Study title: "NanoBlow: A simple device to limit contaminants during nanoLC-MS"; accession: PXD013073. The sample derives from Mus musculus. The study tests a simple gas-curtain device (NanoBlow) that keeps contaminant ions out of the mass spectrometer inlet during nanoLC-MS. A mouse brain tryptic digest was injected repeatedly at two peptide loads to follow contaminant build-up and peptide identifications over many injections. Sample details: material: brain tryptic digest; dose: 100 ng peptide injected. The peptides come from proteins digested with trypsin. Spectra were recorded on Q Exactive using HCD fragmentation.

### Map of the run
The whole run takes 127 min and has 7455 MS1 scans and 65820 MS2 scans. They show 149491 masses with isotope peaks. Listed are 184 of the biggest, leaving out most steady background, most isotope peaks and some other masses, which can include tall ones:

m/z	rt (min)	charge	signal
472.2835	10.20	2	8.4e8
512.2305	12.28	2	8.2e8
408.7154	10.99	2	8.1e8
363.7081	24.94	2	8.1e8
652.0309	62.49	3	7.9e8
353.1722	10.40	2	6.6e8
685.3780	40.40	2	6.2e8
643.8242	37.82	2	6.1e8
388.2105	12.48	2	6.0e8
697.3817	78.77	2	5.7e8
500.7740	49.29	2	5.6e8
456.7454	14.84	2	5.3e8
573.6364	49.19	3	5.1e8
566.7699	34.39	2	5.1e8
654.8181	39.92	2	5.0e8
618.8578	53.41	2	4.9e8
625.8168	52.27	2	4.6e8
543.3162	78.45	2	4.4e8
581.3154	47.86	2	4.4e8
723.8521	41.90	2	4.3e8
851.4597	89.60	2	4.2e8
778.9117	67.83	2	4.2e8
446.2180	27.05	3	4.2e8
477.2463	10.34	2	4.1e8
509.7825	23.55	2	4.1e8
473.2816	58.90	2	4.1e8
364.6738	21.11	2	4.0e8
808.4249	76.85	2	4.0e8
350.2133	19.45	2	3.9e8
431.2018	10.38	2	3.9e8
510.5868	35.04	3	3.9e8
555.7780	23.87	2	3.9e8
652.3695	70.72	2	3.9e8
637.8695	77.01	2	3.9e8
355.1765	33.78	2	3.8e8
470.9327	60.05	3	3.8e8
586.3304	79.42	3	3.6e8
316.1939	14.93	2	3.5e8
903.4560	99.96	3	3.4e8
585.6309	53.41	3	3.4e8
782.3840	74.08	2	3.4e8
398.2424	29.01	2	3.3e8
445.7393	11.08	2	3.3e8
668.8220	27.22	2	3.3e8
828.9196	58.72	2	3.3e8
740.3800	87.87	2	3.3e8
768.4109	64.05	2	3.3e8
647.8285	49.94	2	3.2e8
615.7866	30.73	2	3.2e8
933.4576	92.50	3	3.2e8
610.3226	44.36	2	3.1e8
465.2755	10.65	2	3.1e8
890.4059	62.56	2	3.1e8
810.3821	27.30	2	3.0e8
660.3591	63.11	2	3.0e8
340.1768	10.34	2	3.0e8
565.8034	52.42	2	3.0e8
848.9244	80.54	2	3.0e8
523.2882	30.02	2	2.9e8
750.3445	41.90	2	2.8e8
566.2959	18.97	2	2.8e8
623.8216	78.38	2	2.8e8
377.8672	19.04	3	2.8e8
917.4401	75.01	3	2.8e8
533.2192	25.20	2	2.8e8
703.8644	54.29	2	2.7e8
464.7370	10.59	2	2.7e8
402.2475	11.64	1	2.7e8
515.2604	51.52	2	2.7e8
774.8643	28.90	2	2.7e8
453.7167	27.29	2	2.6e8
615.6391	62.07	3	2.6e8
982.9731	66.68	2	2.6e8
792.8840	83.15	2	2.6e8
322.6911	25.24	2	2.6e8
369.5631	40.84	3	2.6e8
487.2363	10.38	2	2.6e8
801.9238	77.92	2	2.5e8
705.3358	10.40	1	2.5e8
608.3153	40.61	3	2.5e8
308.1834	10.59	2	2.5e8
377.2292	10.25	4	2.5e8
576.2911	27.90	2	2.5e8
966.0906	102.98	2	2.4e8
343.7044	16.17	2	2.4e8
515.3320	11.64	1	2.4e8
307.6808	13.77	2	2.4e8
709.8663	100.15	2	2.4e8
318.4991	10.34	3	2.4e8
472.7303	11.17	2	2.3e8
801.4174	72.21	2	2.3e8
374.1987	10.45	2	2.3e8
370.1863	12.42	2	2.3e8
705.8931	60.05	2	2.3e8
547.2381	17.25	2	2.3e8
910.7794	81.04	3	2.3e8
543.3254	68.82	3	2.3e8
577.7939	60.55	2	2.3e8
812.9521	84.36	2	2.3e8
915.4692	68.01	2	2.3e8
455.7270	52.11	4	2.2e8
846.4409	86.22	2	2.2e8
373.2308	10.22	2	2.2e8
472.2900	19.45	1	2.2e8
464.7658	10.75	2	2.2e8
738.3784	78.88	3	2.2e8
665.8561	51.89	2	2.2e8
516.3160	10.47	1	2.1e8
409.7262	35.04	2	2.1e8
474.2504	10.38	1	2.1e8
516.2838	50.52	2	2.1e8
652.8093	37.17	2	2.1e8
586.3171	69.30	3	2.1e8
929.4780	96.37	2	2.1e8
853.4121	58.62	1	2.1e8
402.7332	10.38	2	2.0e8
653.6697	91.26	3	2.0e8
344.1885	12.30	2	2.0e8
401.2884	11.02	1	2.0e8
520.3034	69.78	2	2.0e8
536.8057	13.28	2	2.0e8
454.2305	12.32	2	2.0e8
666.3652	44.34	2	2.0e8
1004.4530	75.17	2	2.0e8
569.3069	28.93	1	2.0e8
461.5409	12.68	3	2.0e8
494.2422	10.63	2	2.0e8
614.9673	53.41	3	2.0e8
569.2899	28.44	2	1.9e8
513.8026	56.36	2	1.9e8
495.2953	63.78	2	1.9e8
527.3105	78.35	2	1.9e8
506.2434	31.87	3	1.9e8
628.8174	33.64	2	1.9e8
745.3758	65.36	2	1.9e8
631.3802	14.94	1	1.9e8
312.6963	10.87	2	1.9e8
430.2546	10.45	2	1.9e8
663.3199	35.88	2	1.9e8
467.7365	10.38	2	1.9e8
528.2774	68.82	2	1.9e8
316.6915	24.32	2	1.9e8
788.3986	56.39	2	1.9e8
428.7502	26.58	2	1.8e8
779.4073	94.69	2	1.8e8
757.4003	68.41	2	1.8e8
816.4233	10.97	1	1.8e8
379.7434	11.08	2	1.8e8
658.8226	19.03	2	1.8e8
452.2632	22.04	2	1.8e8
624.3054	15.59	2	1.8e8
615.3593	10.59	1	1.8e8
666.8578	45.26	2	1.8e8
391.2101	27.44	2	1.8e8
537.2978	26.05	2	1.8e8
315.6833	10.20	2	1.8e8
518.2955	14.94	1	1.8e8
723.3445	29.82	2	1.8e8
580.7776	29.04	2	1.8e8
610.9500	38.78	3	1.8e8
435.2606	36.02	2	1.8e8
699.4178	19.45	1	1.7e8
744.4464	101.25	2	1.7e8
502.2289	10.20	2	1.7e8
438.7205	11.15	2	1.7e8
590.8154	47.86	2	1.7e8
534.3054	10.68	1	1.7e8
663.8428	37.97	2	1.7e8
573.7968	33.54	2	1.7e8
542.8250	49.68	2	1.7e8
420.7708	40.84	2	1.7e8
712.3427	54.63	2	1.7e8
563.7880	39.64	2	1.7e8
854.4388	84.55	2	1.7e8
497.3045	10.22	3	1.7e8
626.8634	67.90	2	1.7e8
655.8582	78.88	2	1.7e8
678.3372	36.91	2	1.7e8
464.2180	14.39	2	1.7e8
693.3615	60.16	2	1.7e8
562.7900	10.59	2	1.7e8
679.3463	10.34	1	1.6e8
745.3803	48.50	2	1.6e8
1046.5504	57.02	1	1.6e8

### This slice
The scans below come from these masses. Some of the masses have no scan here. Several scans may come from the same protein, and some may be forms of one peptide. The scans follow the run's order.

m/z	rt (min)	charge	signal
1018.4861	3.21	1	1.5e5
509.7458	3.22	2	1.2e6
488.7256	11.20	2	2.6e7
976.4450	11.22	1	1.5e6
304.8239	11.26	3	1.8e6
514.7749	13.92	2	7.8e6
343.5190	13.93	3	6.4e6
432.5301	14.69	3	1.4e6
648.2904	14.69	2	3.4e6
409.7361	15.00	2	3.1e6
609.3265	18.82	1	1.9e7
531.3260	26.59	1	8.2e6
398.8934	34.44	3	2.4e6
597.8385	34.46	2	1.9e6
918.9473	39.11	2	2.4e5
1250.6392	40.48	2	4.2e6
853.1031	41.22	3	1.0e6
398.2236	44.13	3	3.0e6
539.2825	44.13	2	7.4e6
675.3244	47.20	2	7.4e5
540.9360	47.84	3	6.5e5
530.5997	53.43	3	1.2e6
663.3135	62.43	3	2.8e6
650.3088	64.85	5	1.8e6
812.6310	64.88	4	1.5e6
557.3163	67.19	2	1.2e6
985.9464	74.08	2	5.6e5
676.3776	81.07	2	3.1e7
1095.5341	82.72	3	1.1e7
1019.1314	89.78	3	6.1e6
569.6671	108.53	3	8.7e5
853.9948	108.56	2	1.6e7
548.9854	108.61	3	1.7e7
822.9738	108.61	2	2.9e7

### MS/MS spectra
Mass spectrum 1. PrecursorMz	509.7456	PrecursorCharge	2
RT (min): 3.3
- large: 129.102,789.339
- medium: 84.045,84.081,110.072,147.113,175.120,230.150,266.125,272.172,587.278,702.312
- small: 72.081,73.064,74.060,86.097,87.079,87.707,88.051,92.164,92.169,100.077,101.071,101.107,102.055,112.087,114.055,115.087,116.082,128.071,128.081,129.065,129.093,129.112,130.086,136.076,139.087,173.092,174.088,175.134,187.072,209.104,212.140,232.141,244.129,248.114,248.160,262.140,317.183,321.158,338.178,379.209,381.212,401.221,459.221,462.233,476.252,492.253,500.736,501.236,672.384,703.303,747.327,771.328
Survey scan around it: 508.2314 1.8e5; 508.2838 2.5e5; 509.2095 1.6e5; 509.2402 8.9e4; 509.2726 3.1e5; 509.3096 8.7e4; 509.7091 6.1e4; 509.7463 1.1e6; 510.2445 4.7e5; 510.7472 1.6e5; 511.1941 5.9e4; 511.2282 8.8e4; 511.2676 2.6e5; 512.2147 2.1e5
Leading candidate: TKSN[Deamidated]GEEPR
Probability: 99%
Other contenders: none found
From: Excitatory amino acid transporter 1 (Slc1a3, P56564)
Assigned peaks: a1 at 74.060; immonium E-H2O at 84.045; immonium K-NH3 at 84.081; immonium K at 101.107; immonium E at 102.055; immonium R-NH3 at 112.087; immonium R at 129.112; y1 at 175.120; b2-H2O at 212.140; b2 at 230.150; y2 at 272.172; b3 at 317.183; y3 at 401.221; y8^2 at 459.221; p-H2O^2 at 500.736; p-NH3^2 at 501.236; y5 at 587.278; y6 at 702.312; b7 at 747.327; y7-H2O at 771.328; y7 at 789.339

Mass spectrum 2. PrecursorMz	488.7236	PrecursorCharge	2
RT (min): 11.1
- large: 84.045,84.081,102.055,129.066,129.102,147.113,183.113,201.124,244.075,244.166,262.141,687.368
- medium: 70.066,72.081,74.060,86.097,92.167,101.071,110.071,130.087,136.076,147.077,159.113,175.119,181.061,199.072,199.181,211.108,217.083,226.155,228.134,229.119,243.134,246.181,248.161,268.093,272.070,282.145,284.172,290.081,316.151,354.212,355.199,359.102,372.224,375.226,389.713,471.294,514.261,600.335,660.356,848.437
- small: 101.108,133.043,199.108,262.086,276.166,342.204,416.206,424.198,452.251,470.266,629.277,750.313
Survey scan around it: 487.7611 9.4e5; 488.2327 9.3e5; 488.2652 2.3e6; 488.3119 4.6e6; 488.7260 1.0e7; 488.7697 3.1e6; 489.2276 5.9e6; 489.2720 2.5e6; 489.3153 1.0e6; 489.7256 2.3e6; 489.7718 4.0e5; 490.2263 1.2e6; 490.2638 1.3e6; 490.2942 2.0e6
Leading candidate: EC[Carbamidomethyl]SEVQPK
Probability: 99%
Other contenders: none found
From: NADH dehydrogenase [ubiquinone] 1 alpha subcomplex subunit 2 (Ndufa2, Q9CQ75)
Assigned peaks: immonium P at 70.066; immonium V at 72.081; immonium E-H2O at 84.045; immonium K-NH3 at 84.081; immonium Q at 101.071; immonium K at 101.108; a1 at 102.055; y1-H2O at 129.102; y1-NH3 at 130.087; immonium C(cam) at 133.043; y1 at 147.113; y2-H2O at 226.155; y2 at 244.166; a2 at 262.086; b2-H2O at 272.070; b2 at 290.081; internal-SEV at 316.151; y3-H2O at 354.212; y3-NH3 at 355.199; b3-H2O at 359.102; y3 at 372.224; y4 at 471.294; y5 at 600.335; y6 at 687.368

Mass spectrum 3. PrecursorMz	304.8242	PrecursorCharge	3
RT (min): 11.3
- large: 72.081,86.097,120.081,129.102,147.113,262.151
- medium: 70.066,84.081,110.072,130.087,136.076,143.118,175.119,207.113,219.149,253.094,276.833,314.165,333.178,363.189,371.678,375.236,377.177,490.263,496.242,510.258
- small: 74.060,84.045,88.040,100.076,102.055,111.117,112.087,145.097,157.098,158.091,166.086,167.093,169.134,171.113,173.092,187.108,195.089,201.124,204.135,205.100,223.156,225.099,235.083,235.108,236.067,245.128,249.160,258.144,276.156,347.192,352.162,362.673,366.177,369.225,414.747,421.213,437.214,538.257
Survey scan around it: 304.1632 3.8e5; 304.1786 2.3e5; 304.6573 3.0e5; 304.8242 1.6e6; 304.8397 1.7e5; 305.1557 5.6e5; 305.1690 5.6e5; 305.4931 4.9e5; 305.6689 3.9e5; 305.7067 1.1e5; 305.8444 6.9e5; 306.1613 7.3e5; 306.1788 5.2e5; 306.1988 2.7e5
Leading candidate: unidentified

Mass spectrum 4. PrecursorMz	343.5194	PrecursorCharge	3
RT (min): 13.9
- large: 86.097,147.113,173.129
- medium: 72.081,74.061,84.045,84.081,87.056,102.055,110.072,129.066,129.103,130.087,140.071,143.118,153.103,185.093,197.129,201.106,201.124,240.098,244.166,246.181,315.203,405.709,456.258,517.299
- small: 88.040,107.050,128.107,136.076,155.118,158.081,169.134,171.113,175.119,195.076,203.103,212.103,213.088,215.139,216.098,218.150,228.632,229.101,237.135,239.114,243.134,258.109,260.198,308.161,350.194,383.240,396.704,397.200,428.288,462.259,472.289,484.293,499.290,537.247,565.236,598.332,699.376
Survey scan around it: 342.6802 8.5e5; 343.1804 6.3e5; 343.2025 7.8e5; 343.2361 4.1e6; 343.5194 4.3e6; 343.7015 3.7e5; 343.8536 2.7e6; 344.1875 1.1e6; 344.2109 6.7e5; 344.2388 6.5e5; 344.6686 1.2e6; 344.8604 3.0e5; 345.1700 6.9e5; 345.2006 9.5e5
Leading candidate: SLETNTHVK
Probability: 99%
Other contenders: none found
From: Tropomodulin-2 (Tmod2, Q9JKK7)
Assigned peaks: immonium V at 72.081; y1^2 at 74.061; immonium E-H2O at 84.045; immonium K-NH3 at 84.081; immonium L/I at 86.097; immonium N at 87.056; immonium E at 102.055; immonium H at 110.072; y1-H2O at 129.103; y1-NH3 at 130.087; y1 at 147.113; a2 at 173.129; b2 at 201.124; internal-LE-CO at 215.139; internal-TN at 216.098; internal-HV at 237.135; internal-TH at 239.114; internal-LE at 243.134; y2 at 246.181; y6^2 at 350.194; y3 at 383.240; y7-H2O^2 at 405.709; y4 at 484.293; y5 at 598.332; y6 at 699.376

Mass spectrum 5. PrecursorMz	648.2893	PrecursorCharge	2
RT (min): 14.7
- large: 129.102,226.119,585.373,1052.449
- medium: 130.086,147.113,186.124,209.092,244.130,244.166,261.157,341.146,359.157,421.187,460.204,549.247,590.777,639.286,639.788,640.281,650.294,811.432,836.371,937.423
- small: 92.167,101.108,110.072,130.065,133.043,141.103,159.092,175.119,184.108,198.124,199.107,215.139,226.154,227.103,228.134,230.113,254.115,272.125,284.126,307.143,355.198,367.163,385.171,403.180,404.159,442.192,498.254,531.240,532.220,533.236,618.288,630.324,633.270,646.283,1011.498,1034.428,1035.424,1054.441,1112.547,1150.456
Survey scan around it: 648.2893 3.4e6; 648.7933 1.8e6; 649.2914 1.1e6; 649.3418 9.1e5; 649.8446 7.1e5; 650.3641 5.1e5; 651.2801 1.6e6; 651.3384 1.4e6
Leading candidate: DKDTWTQC[Carbamidomethyl]NK
Probability: 99%
Other contenders: none found
From: Disintegrin and metalloproteinase domain-containing protein 22 (Adam22, Q9R1V6)
Assigned peaks: immonium K at 101.108; y1-H2O at 129.102; y1-NH3 at 130.086; immonium C(cam) at 133.043; y1 at 147.113; immonium W at 159.092; b2-H2O at 226.119; b2-NH3 at 227.103; internal-TQ at 230.113; b2 at 244.130; y2 at 261.157; b3-H2O at 341.146; b3 at 359.157; y3-H2O at 403.180; y3-NH3 at 404.159; y3 at 421.187; b4-H2O at 442.192; b4 at 460.204; y4-NH3 at 532.220; y4 at 549.247; y9^2 at 590.777; a5 at 618.288; y5-NH3 at 633.270; p-H2O^2 at 639.286; p-H2O^2 isotope at 639.788; b5 at 646.283; y5 at 650.294; y6 at 836.371; y7 at 937.423; b8 at 1035.424; y8 at 1052.449

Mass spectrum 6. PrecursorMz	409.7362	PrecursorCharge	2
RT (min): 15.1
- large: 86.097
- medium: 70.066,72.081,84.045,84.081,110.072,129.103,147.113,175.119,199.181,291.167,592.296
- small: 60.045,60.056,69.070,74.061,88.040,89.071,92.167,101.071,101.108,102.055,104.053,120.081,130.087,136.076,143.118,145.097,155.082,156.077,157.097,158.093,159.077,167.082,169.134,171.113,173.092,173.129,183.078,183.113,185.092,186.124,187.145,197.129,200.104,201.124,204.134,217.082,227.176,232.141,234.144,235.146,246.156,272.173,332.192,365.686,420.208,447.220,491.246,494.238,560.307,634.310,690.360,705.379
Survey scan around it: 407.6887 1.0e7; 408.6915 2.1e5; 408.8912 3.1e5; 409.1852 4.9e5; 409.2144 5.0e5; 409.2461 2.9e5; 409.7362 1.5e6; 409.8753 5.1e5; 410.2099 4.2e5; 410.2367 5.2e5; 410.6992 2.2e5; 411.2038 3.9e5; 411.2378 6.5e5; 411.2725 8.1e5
Leading candidate: IITAESGK
Probability: 99%
Other contenders: none found
From: Succinate-semialdehyde dehydrogenase, mitochondrial (Aldh5a1, Q8BWF0)
Assigned peaks: immonium S at 60.045; immonium T at 74.061; immonium E-H2O at 84.045; immonium K-NH3 at 84.081; immonium L/I at 86.097; immonium K at 101.108; immonium E at 102.055; y1-H2O at 129.103; y1-NH3 at 130.087; internal-TA-CO at 145.097; y1 at 147.113; internal-TA-H2O at 155.082; internal-TA at 173.092; y2-H2O at 186.124; a2 at 199.181; y2 at 204.134; internal-ES at 217.082; b2 at 227.176; y3 at 291.167; y4 at 420.208; y5 at 491.246; y6 at 592.296; y7 at 705.379

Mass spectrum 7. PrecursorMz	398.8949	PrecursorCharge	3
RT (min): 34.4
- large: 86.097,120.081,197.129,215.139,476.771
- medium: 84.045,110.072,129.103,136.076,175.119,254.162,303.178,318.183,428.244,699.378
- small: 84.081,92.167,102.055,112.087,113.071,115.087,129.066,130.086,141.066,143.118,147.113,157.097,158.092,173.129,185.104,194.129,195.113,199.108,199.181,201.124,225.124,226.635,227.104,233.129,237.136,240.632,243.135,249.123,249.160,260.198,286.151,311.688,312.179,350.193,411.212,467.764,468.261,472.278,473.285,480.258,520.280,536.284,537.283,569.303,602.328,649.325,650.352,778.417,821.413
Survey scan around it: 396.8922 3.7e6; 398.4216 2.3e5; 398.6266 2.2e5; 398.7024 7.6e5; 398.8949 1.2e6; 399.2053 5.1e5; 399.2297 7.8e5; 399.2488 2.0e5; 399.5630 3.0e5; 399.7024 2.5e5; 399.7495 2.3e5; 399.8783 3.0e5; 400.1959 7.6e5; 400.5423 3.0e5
Leading candidate: ELPRPEGLQR
Probability: 99%
Other contenders: none found
From: Sepiapterin reductase (Spr, Q64105)
Assigned peaks: immonium E-H2O at 84.045; immonium L/I at 86.097; a1 at 102.055; immonium R-NH3 at 112.087; y1-NH3 at 158.092; y1 at 175.119; internal-PE-CO at 199.108; a2 at 215.139; b2-H2O at 225.124; internal-PE at 227.104; b2 at 243.135; internal-PR at 254.162; y2-NH3 at 286.151; y2 at 303.178; y8^3 at 318.183; y6^2 at 350.193; y7^2 at 428.244; y8-H2O^2 at 467.764; y8-NH3^2 at 468.261; y4 at 473.285; y8^2 at 476.771; internal-PRPE at 480.258; internal-PRPEG at 537.283; y5 at 602.328; y6 at 699.378

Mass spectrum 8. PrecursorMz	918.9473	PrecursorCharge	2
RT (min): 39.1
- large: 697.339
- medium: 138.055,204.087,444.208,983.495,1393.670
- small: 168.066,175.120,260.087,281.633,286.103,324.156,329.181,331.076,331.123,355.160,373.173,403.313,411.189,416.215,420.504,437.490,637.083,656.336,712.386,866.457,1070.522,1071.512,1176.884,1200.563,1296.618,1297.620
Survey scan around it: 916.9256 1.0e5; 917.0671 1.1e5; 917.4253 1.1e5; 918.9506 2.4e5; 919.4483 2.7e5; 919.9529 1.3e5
Leading candidate: SGDLAPPESPSSPGQASPR
Probability: 90%
Other contenders: none found
From: Spermatogenesis-associated protein 2-like protein (Spata2l, Q8BNN1)
Assigned peaks: y1 at 175.120; b3 at 260.087; internal-PPE at 324.156; b4-H2O at 355.160; b4 at 373.173; internal-PPES at 411.189; a5 at 416.215; b5 at 444.208; y14^2 at 697.339; y7 at 712.386; y10 at 983.495; y11 at 1070.522; y13 at 1296.618; y13 isotope at 1297.620; y14 at 1393.670

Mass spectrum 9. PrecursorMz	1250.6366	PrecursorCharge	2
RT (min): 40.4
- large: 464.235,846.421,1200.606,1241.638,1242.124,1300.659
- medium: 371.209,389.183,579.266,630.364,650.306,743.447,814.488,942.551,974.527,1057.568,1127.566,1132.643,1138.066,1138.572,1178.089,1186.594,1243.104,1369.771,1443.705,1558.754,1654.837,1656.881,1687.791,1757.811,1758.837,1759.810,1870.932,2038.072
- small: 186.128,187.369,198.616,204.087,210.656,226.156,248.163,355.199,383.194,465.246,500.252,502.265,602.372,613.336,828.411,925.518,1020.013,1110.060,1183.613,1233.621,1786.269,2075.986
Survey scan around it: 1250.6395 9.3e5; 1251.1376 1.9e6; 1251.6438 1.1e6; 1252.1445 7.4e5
Leading candidate: KPYQLIAQDNEPEKPVADSETK
Probability: 99%
Other contenders: none found
From: Excitatory amino acid transporter 1 (Slc1a3, P56564)
Assigned peaks: b2 at 226.156; y2 at 248.163; internal-PEK at 355.199; b3-H2O at 371.209; internal-PVAD at 383.194; internal-PYQ at 389.183; y4 at 464.235; b4-NH3 at 500.252; internal-PYQL at 502.265; y5 at 579.266; a5 at 602.372; b5-NH3 at 613.336; b5 at 630.364; y6 at 650.306; b6 at 743.447; b7 at 814.488; y8-H2O at 828.411; y8 at 846.421; b8-NH3 at 925.518; b8 at 942.551; y9 at 974.527; b9 at 1057.568; y20^2 at 1138.066; y20^2 isotope at 1138.572; y21-NH3^2 at 1178.089; y11-NH3 at 1183.613; y21^2 at 1186.594; y11 at 1200.606; p-H2O^2 at 1241.638; p-NH3^2 at 1242.124; b11 at 1300.659; y13 at 1443.705; y14 at 1558.754; b14 at 1654.837; y16 at 1757.811; y17 at 1870.932

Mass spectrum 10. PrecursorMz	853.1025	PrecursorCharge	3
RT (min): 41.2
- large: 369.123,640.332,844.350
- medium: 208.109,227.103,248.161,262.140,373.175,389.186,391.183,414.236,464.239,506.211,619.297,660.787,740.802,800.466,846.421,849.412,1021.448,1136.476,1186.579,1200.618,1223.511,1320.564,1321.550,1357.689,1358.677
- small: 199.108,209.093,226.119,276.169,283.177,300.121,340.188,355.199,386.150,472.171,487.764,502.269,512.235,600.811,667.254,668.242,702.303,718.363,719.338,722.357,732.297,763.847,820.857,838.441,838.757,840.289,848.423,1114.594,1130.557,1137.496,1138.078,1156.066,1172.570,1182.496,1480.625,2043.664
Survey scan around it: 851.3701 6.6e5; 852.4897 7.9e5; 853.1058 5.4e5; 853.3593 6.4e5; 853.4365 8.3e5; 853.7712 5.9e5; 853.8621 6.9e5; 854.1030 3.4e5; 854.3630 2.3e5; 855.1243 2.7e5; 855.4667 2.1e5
Leading candidate: [Carbamidomethyl]-KPYQLIAQDNEPEKPVADSETK
Probability: 25%
Other contenders: K[Carbamidomethyl]PYQLIAQDNEPEKPVADSETK, probability 10%
Too few site-determining ions to place the modification firmly.
From: Excitatory amino acid transporter 1 (Slc1a3, P56564), if the peptide is right
Assigned peaks for the leading candidate: y2 at 248.161; b2 at 283.177; y4 at 464.239; y9^2 at 487.764; y11^2 at 600.811; y13^2 at 722.357; b6 at 800.466; y8 at 846.421; b9 at 1114.594; y20^2 at 1138.078; y21^2 at 1186.579; y11 at 1200.618; b11 at 1357.689

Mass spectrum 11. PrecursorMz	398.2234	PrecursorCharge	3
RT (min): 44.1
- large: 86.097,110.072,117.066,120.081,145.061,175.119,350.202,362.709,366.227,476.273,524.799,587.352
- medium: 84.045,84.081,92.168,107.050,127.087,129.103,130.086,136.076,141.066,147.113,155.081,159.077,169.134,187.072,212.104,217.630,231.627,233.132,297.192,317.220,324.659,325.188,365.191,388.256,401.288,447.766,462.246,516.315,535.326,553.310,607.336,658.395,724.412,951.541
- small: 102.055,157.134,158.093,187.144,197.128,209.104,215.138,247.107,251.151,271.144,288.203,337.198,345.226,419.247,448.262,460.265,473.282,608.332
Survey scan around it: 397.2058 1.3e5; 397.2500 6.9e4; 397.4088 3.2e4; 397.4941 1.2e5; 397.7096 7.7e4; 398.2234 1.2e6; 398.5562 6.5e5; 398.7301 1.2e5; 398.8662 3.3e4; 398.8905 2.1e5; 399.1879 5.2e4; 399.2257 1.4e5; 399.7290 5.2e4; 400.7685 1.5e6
Leading candidate: SGPGGLHADLLR
Probability: 99%
Other contenders: none found
From: Succinate-semialdehyde dehydrogenase, mitochondrial (Aldh5a1, Q8BWF0)
Assigned peaks: immonium L/I at 86.097; immonium H at 110.072; a2 at 117.066; internal-GP-CO at 127.087; b2 at 145.061; internal-GP at 155.081; y1-NH3 at 158.093; internal-AD-CO at 159.077; y1 at 175.119; internal-AD at 187.072; internal-HA at 209.104; internal-GPG at 212.104; internal-LH at 251.151; y2 at 288.203; internal-PGGL at 325.188; y10^3 at 350.202; y6^2 at 362.709; internal-GGLH at 365.191; y3 at 401.288; y7^2 at 419.247; y8^2 at 447.766; internal-PGGLH at 462.246; y9^2 at 476.273; y4 at 516.315; y10^2 at 524.799; y11^2 at 553.310; y5 at 587.352; y6 at 724.412; y9 at 951.541

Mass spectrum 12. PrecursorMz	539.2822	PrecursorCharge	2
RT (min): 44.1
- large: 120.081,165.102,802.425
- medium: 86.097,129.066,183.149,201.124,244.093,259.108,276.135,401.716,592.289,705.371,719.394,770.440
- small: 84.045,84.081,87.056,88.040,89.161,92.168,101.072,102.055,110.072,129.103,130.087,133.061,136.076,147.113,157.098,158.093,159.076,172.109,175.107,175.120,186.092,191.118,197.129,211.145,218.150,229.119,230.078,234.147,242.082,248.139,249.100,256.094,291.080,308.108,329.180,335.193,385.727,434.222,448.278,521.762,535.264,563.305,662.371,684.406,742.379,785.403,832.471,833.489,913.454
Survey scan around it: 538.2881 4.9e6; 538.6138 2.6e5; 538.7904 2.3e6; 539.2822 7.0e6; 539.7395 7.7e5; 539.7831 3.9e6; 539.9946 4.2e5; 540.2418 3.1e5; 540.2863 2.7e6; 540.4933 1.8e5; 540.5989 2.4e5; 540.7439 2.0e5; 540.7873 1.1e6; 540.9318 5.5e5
Leading candidate: FQPLGTVC[Carbamidomethyl]R
Probability: 99%
Other contenders: none found
From: Disintegrin and metalloproteinase domain-containing protein 22 (Adam22, Q9R1V6)
Assigned peaks: immonium Q-NH3 at 84.045; immonium L/I at 86.097; immonium Q at 101.072; immonium F at 120.081; y1-NH3 at 158.093; internal-GT at 159.076; y1 at 175.120; internal-PL-CO at 183.149; internal-TV at 201.124; internal-PL at 211.145; a2 at 248.139; b2-NH3 at 259.108; b2 at 276.135; y7^2 at 401.716; y3 at 434.222; y4 at 535.264; y5 at 592.289; y6 at 705.371; y7-NH3 at 785.403; y7 at 802.425; y8-NH3 at 913.454
Probably mixed in: AGDLGVDLTSK (2+), giving b2 at 129.066; y1 at 147.113; y2 at 234.147; b3 at 244.093; y3 at 335.193; y4 at 448.278; y5 at 563.305; y6 at 662.371; y7 at 719.394

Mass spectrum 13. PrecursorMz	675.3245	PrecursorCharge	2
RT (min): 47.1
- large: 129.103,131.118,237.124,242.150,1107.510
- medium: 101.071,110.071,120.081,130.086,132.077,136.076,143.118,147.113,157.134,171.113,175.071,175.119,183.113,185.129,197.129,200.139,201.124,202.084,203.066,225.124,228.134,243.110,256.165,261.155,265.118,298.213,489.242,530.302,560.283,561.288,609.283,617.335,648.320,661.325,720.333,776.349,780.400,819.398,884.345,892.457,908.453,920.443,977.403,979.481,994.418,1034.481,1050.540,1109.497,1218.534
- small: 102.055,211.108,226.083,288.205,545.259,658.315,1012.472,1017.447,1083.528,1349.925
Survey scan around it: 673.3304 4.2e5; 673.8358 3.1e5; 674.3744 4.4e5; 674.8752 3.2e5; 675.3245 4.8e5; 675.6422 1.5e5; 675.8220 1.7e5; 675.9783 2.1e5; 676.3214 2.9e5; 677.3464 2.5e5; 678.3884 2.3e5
Leading candidate: SDLNTVC[Carbamidomethyl]DALNK
Probability: 90%
Other contenders: none found
From: Tryptophan 5-hydroxylase 2 (Tph2, Q8CGV2)
Assigned peaks: y1-H2O at 129.103; y1-NH3 at 130.086; y1 at 147.113; a2 at 175.071; b2 at 203.066; y2 at 261.155; y6 at 720.333; y7 at 819.398; y8 at 920.443; y9-NH3 at 1017.447; y9 at 1034.481
Probably mixed in: ALIAAQYSGAQVR (2+), giving y1 at 175.119; b2 at 185.129; b3 at 298.213; y5 at 530.302; y6 at 617.335; y7 at 780.400; y8 at 908.453

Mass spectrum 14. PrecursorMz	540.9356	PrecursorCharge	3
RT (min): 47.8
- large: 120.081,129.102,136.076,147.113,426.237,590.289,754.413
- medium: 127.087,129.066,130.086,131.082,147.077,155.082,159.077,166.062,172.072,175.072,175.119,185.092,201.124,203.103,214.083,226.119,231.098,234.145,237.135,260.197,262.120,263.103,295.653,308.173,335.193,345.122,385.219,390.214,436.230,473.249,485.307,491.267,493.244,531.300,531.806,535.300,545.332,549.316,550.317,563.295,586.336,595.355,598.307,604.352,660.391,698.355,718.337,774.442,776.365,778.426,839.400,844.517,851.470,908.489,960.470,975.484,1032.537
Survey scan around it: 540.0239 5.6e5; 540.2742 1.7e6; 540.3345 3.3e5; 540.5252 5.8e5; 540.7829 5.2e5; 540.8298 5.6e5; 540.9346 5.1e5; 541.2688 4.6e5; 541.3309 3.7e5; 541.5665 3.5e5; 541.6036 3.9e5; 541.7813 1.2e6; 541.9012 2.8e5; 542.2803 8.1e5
Leading candidate: [Carbamidomethyl]-LHQVYFDAPSC[Carbamidomethyl]VK
Probability: 45%
Other contenders: LH[Carbamidomethyl]QVYFDAPSC[Carbamidomethyl]VK, probability 30%
Too few site-determining ions to place the modification firmly.
From: Synaptophysin (Syp, Q62277), if the peptide is right
Assigned peaks for the leading candidate: immonium F at 120.081; y1-H2O at 129.102; y1-NH3 at 130.086; immonium Y at 136.076; y1 at 147.113; y5^2 at 295.653; b2 at 308.173; internal-PSC[Carbamidomethyl] at 345.122; b3 at 436.230; y4 at 493.244; b4 at 535.300; y5 at 590.289; b5 at 698.355; y7 at 776.365; b7 at 960.470

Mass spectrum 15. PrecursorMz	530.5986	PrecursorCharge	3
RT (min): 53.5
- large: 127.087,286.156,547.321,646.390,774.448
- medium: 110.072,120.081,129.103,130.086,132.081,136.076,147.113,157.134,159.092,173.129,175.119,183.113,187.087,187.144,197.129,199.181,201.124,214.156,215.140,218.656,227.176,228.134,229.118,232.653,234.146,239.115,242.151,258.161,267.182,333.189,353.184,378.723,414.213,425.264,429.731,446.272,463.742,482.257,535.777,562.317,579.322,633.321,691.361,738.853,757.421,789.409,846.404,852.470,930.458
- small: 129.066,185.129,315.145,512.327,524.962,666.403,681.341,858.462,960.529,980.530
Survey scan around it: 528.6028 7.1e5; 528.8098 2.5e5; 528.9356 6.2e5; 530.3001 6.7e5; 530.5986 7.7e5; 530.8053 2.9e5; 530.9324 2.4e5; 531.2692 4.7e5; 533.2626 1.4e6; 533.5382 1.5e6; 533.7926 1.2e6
Leading candidate: LDYQHEIESLQSK
Probability: 99%
Other contenders: none found
From: CAP-Gly domain-containing linker protein 1 (Clip1, Q922J3)
Assigned peaks: immonium H at 110.072; y1-H2O at 129.103; y1-NH3 at 130.086; immonium Y at 136.076; y1 at 147.113; a2 at 201.124; b2 at 229.118; y2 at 234.146; y9^2 at 535.777; y5 at 562.317; y11^2 at 681.341; y6 at 691.361; y12^2 at 738.853

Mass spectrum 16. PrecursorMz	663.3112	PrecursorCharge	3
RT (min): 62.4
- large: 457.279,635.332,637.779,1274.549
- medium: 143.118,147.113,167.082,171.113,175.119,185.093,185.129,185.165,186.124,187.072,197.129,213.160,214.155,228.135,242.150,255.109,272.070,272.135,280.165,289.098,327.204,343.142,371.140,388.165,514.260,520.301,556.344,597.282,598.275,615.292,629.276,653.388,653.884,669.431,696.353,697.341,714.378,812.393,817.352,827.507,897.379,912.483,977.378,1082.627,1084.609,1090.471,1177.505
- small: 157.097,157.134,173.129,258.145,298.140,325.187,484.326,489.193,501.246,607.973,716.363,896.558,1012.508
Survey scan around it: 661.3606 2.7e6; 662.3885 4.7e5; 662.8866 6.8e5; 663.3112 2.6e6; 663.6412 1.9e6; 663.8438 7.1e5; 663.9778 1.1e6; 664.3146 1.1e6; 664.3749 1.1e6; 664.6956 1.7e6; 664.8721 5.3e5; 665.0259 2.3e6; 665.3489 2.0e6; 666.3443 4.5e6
Leading candidate: QC[Carbamidomethyl]VINVPSLC[Carbamidomethyl]GMDHTEK
Probability: 99%
Other contenders: none found
From: Protein kinase C (Prkca, Q4VA93)
Assigned peaks: y1 at 147.113; y2-H2O at 258.145; b2-NH3 at 272.070; b2 at 289.098; internal-VIN at 327.204; b3-NH3 at 371.140; b3 at 388.165; y8^2 at 489.193; b4 at 501.246; y4 at 514.260; b5-H2O at 597.282; b5-NH3 at 598.275; b5 at 615.292; y11-NH3^2 at 629.276; y11^2 at 637.779; b6-H2O at 696.353; b6-NH3 at 697.341; y7 at 817.352; y8 at 977.378; y9 at 1090.471; y10 at 1177.505; y11 at 1274.549

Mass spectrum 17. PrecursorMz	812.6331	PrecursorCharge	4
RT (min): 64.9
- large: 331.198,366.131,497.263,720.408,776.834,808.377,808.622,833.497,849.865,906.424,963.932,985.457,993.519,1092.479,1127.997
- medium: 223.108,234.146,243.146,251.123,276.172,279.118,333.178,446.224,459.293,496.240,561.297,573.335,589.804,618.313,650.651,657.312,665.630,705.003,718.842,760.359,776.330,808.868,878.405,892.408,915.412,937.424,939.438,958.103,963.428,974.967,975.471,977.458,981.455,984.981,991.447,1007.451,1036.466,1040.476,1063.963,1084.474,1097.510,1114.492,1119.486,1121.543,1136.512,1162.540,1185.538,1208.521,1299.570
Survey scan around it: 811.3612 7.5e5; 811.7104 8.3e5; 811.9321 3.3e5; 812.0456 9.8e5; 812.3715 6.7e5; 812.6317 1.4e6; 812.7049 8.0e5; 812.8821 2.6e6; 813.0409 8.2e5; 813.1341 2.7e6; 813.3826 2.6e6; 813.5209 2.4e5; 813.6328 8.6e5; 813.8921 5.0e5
Leading candidate: KFTQC[Carbamidomethyl]NVEEYHDFLNSGGGAC[Carbamidomethyl]LFNKPSK
Probability: 99%
Other contenders: none found
From: Disintegrin and metalloproteinase domain-containing protein 22 (Adam22, Q9R1V6)
Assigned peaks: y2 at 234.146; internal-NK at 243.146; b2 at 276.172; y3 at 331.198; y4 at 459.293; y8^2 at 497.263; y10^2 at 561.297; y5 at 573.335; y11^2 at 589.804; y12^2 at 618.313; y14^2 at 718.842; y6 at 720.408; b12^2 at 776.330; b12^2 isotope at 776.834; p-NH3^4 at 808.377; p-NH3^4 isotope at 808.622; p-NH3^4 2nd isotope at 808.868; y7 at 833.497; b13^2 at 849.865; b15^2 at 963.428; b15^2 isotope at 963.932; y18^2 at 974.967; y18^2 isotope at 975.471; y26^3 at 991.447; y8 at 993.519; b8 at 1007.451; y27^3 at 1040.476; b18^2 at 1063.963; b19^2 at 1092.479; b9-NH3 at 1119.486; b20^2 at 1127.997; b9 at 1136.512; y21^2 at 1185.538; b10 at 1299.570

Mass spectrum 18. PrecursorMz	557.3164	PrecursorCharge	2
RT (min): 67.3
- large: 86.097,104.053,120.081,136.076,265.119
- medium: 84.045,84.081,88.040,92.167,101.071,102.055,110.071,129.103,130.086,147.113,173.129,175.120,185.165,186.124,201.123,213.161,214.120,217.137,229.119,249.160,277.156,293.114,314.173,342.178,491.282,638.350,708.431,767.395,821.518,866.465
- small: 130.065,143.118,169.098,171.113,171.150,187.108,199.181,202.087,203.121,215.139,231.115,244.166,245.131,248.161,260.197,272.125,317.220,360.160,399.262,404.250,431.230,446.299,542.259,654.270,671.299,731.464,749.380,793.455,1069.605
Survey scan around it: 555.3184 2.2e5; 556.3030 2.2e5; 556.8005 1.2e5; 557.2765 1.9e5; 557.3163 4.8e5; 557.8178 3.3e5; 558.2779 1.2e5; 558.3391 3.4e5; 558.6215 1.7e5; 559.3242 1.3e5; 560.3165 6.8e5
Leading candidate: YEIYVSVLK
Probability: 99%
Other contenders: none found
From: PH and SEC7 domain-containing protein 3 (Psd3, Q2PFD7)
Assigned peaks: immonium E-H2O at 84.045; immonium K-NH3 at 84.081; immonium L/I at 86.097; immonium E at 102.055; y1-H2O at 129.103; y1-NH3 at 130.086; immonium Y at 136.076; y1 at 147.113; y4-NH3^2 at 215.139; y2 at 260.197; a2 at 265.119; b2 at 293.114; internal-VSVL at 399.262; y4 at 446.299; y6 at 708.431; y7 at 821.518

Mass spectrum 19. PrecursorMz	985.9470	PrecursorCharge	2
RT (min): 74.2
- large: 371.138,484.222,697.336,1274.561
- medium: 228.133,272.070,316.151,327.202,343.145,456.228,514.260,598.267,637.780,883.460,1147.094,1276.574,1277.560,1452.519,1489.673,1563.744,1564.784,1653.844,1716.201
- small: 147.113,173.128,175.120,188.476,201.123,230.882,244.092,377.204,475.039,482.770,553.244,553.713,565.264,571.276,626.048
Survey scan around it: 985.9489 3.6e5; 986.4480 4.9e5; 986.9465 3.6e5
Compared with scan 16, this peptide measures about 17.03 Da lighter. Recurring here: that scan's y1, y4, y11 and y11^2. Moved by the same mass: scan 16's b2 to 272.070, b3 to 371.138, b4 to 484.222, b5 to 598.267.
Leading candidate: [Gln->pyro-Glu]-QC[Carbamidomethyl]VINVPSLC[Carbamidomethyl]GMDHTEK
Probability: 99%
Other contenders: none found
From: Protein kinase C (Prkca, Q4VA93)
Assigned peaks: y1 at 147.113; internal-SL-CO at 173.128; internal-SL at 201.123; internal-IN at 228.133; b2 at 272.070; internal-VIN at 327.202; a3 at 343.145; b3 at 371.138; y3 at 377.204; a4 at 456.228; b4 at 484.222; y4 at 514.260; b5 at 598.267; y11^2 at 637.780; b6 at 697.336; y11 at 1274.561

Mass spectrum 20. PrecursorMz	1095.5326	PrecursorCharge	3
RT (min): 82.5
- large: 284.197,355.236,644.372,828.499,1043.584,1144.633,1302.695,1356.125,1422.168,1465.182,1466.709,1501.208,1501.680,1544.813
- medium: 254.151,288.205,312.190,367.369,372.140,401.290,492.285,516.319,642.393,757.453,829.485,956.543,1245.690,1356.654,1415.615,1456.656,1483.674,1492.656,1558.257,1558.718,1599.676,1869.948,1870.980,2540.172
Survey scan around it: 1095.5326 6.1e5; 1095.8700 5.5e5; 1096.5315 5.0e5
Leading candidate: AVLASMDN[Deamidated]ENMHTPDIGGQGTTSQAIQDIIR
Probability: 35%
Other contenders: AVLASMDNEN[Deamidated]MHTPDIGGQGTTSQAIQDIIR, probability 35%; AVLASMDNENMHTPDIGGQGTTSQAIQDIIR isolated at M+1, probability 20%
From: Isocitrate dehydrogenase [NAD] subunit gamma 1, mitochondrial (Idh3g, P70404)
Assigned peaks for the leading candidate: b3 at 284.197; y2 at 288.205; b4 at 355.236; y3 at 401.290; y4 at 516.319; y5 at 644.372; y6 at 757.453; y7 at 828.499; y8 at 956.543; y9 at 1043.584; y10 at 1144.633; y11 at 1245.690; y12 at 1302.695; y25^2 at 1356.654; b13 at 1415.615; y26^2 at 1422.168; y27-H2O^2 at 1456.656; y28-NH3^2 at 1492.656; y28^2 at 1501.208; y15 at 1544.813; y18 at 1869.948

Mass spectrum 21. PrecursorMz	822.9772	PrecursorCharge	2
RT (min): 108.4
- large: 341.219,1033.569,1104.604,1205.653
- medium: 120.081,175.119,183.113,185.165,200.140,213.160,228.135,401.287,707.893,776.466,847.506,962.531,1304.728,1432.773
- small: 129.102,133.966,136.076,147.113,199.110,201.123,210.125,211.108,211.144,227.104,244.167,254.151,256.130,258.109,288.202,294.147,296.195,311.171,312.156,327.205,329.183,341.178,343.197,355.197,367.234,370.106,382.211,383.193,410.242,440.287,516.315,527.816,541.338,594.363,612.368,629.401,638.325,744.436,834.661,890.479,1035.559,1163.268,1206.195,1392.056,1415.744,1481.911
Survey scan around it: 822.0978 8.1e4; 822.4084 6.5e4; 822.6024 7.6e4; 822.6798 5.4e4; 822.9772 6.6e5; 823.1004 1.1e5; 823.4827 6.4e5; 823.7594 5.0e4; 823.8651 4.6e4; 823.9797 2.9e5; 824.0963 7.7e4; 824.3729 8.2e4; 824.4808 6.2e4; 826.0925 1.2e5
Leading candidate: IVQVTAADAFLDLIR
Probability: 99%
Other contenders: none found
From: Excitatory amino acid transporter 1 (Slc1a3, P56564)
Assigned peaks: immonium F at 120.081; y1 at 175.119; internal-VT-H2O at 183.113; a2 at 185.165; internal-VQ-CO at 200.140; internal-VT at 201.123; b2 at 213.160; internal-VQ at 228.135; internal-AAD at 258.109; y2 at 288.202; internal-QVT-H2O at 311.171; internal-VQV at 327.205; internal-QVT at 329.183; b3 at 341.219; internal-VTAA at 343.197; y3 at 401.287; b4 at 440.287; y4 at 516.315; b5 at 541.338; b6-H2O at 594.363; b6 at 612.368; y5 at 629.401; y13-H2O^2 at 707.893; y6 at 776.466; y7 at 847.506; y8 at 962.531; y9 at 1033.569; y10 at 1104.604; y11 at 1205.653; y12 at 1304.728; y13-NH3 at 1415.744; y13 at 1432.773

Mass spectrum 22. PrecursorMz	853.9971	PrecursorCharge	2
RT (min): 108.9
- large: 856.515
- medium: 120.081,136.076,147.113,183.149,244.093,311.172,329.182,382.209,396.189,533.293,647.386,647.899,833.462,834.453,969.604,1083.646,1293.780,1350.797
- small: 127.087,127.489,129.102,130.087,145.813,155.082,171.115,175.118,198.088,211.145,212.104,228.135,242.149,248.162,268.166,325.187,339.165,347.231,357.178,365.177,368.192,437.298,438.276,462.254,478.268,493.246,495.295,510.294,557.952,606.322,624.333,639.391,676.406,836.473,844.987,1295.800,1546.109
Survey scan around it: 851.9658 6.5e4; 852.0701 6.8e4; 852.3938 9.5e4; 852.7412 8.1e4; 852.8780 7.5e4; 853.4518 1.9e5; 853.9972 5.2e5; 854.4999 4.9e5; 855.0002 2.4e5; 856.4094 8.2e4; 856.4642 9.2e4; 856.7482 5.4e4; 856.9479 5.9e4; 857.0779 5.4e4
Leading candidate: EGGLGPLNIPLLADVTK
Probability: 99%
Other contenders: none found
From: Peroxiredoxin-2 (Prdx2, Q61171)
Assigned peaks: internal-GP-CO at 127.087; y1-H2O at 129.102; y1-NH3 at 130.087; y1 at 147.113; internal-GP at 155.082; internal-GL at 171.115; internal-PL-CO at 183.149; internal-PL at 211.145; internal-LN at 228.135; b3 at 244.093; y2 at 248.162; internal-LGP at 268.166; internal-PLN at 325.187; a4 at 329.182; b4-H2O at 339.165; y3 at 347.231; b4 at 357.178; internal-GPLN at 382.209; b5-H2O at 396.189; y4 at 462.254; b6-H2O at 493.246; internal-PLLAD at 510.294; y5 at 533.293; b7-H2O at 606.322; b7 at 624.333; y12^2 at 647.386; b9-H2O at 833.462; p-H2O^2 at 844.987; y8 at 856.515; y9 at 969.604; y10 at 1083.646; y12 at 1293.780; y13 at 1350.797

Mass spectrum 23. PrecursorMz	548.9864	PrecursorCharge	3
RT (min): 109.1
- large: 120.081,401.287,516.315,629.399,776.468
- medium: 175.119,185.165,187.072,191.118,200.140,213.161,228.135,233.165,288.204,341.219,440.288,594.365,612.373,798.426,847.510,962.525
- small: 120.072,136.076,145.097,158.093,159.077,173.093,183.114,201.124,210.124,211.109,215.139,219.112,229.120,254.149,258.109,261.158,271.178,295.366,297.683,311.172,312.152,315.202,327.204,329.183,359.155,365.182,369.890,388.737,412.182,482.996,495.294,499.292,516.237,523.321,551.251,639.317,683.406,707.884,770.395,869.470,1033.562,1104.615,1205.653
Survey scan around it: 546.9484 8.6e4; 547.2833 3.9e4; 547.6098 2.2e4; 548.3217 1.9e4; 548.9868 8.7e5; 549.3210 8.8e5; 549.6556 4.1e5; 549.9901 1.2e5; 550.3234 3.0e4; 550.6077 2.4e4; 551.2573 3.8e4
Same neutral mass as scan 21, at another charge. The peaks in common include that scan's y4, y5, y6, y7, y8, y9, y10 and y11.
Leading candidate: IVQVTAADAFLDLIR
Probability: 99%
Other contenders: none found
From: Excitatory amino acid transporter 1 (Slc1a3, P56564)
Assigned peaks: immonium F at 120.081; internal-TA-CO at 145.097; y1-NH3 at 158.093; internal-AD-CO at 159.077; internal-TA at 173.093; y1 at 175.119; internal-VT-H2O at 183.114; a2 at 185.165; internal-AD at 187.072; internal-AF-CO at 191.118; internal-VQ-CO at 200.140; internal-VT at 201.124; b2 at 213.161; internal-AF at 219.112; internal-VQ at 228.135; internal-LD at 229.120; internal-FL-CO at 233.165; internal-AAD at 258.109; internal-FL at 261.158; y2-NH3 at 271.178; y2 at 288.204; internal-QVT-H2O at 311.172; y5^2 at 315.202; internal-VQV at 327.204; internal-QVT at 329.183; b3 at 341.219; internal-TAAD at 359.155; y6^2 at 388.737; y3 at 401.287; b4 at 440.288; y4-NH3 at 499.292; y4 at 516.315; b5-H2O at 523.321; b6-H2O at 594.365; b6 at 612.373; y5 at 629.399; b7 at 683.406; y13-H2O^2 at 707.884; y6 at 776.468; y7 at 847.510; b9 at 869.470; y8 at 962.525; y9 at 1033.562; y10 at 1104.615; y11 at 1205.653

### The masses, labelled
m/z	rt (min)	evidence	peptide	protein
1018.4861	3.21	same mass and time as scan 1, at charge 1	TKSN[Deamidated]GEEPR	Slc1a3
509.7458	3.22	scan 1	TKSN[Deamidated]GEEPR	Slc1a3
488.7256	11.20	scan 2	EC[Carbamidomethyl]SEVQPK	Ndufa2
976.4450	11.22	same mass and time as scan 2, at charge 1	EC[Carbamidomethyl]SEVQPK	Ndufa2
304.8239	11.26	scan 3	not assigned	-
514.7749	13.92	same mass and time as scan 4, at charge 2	SLETNTHVK	Tmod2
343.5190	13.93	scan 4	SLETNTHVK	Tmod2
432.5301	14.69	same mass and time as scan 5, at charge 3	DKDTWTQC[Carbamidomethyl]NK	Adam22
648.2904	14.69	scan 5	DKDTWTQC[Carbamidomethyl]NK	Adam22
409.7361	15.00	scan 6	IITAESGK	Aldh5a1
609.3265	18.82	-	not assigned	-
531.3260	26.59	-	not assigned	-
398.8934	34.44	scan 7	ELPRPEGLQR	Spr
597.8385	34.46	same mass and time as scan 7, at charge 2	ELPRPEGLQR	Spr
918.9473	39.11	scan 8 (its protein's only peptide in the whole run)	SGDLAPPESPSSPGQASPR	Spata2l (rests on one peptide)
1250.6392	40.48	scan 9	KPYQLIAQDNEPEKPVADSETK	Slc1a3
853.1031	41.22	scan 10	[Carbamidomethyl]-KPYQLIAQDNEPEKPVADSETK (only a guess)	Slc1a3, if the peptide is right
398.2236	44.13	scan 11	SGPGGLHADLLR	Aldh5a1
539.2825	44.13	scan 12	FQPLGTVC[Carbamidomethyl]R	Adam22
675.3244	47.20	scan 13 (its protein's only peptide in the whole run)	SDLNTVC[Carbamidomethyl]DALNK	Tph2 (rests on one peptide)
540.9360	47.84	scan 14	[Carbamidomethyl]-LHQVYFDAPSC[Carbamidomethyl]VK (only a guess)	Syp, if the peptide is right
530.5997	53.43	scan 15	LDYQHEIESLQSK	Clip1
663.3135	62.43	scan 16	QC[Carbamidomethyl]VINVPSLC[Carbamidomethyl]GMDHTEK	Prkca
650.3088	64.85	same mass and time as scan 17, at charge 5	KFTQC[Carbamidomethyl]NVEEYHDFLNSGGGAC[Carbamidomethyl]LFNKPSK	Adam22
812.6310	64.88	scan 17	KFTQC[Carbamidomethyl]NVEEYHDFLNSGGGAC[Carbamidomethyl]LFNKPSK	Adam22
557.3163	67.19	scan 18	YEIYVSVLK	Psd3
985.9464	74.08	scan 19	[Gln->pyro-Glu]-QC[Carbamidomethyl]VINVPSLC[Carbamidomethyl]GMDHTEK	Prkca
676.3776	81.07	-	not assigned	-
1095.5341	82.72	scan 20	AVLASMDN[Deamidated]ENMHTPDIGGQGTTSQAIQDIIR (modification uncertain)	Idh3g
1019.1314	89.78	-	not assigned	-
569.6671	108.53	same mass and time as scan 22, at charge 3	EGGLGPLNIPLLADVTK	Prdx2
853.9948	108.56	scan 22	EGGLGPLNIPLLADVTK	Prdx2
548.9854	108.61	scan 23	IVQVTAADAFLDLIR	Slc1a3
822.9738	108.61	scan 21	IVQVTAADAFLDLIR	Slc1a3

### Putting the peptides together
- Scans 1, 9, 21 and 23: 3 peptides of Excitatory amino acid transporter 1 (Slc1a3, P56564). These scans cover residues 2-10, 161-175 and 521-542 of its 543 residues. Scan 10 may belong here too.
- Scans 5, 12 and 17: 3 peptides of Disintegrin and metalloproteinase domain-containing protein 22 (Adam22, Q9R1V6). These scans cover residues 411-438, 494-502 and 584-593 of its 904 residues.
- Scans 6 and 11: 2 peptides of Succinate-semialdehyde dehydrogenase, mitochondrial (Aldh5a1, Q8BWF0). These scans cover residues 37-48 and 129-136 of its 523 residues.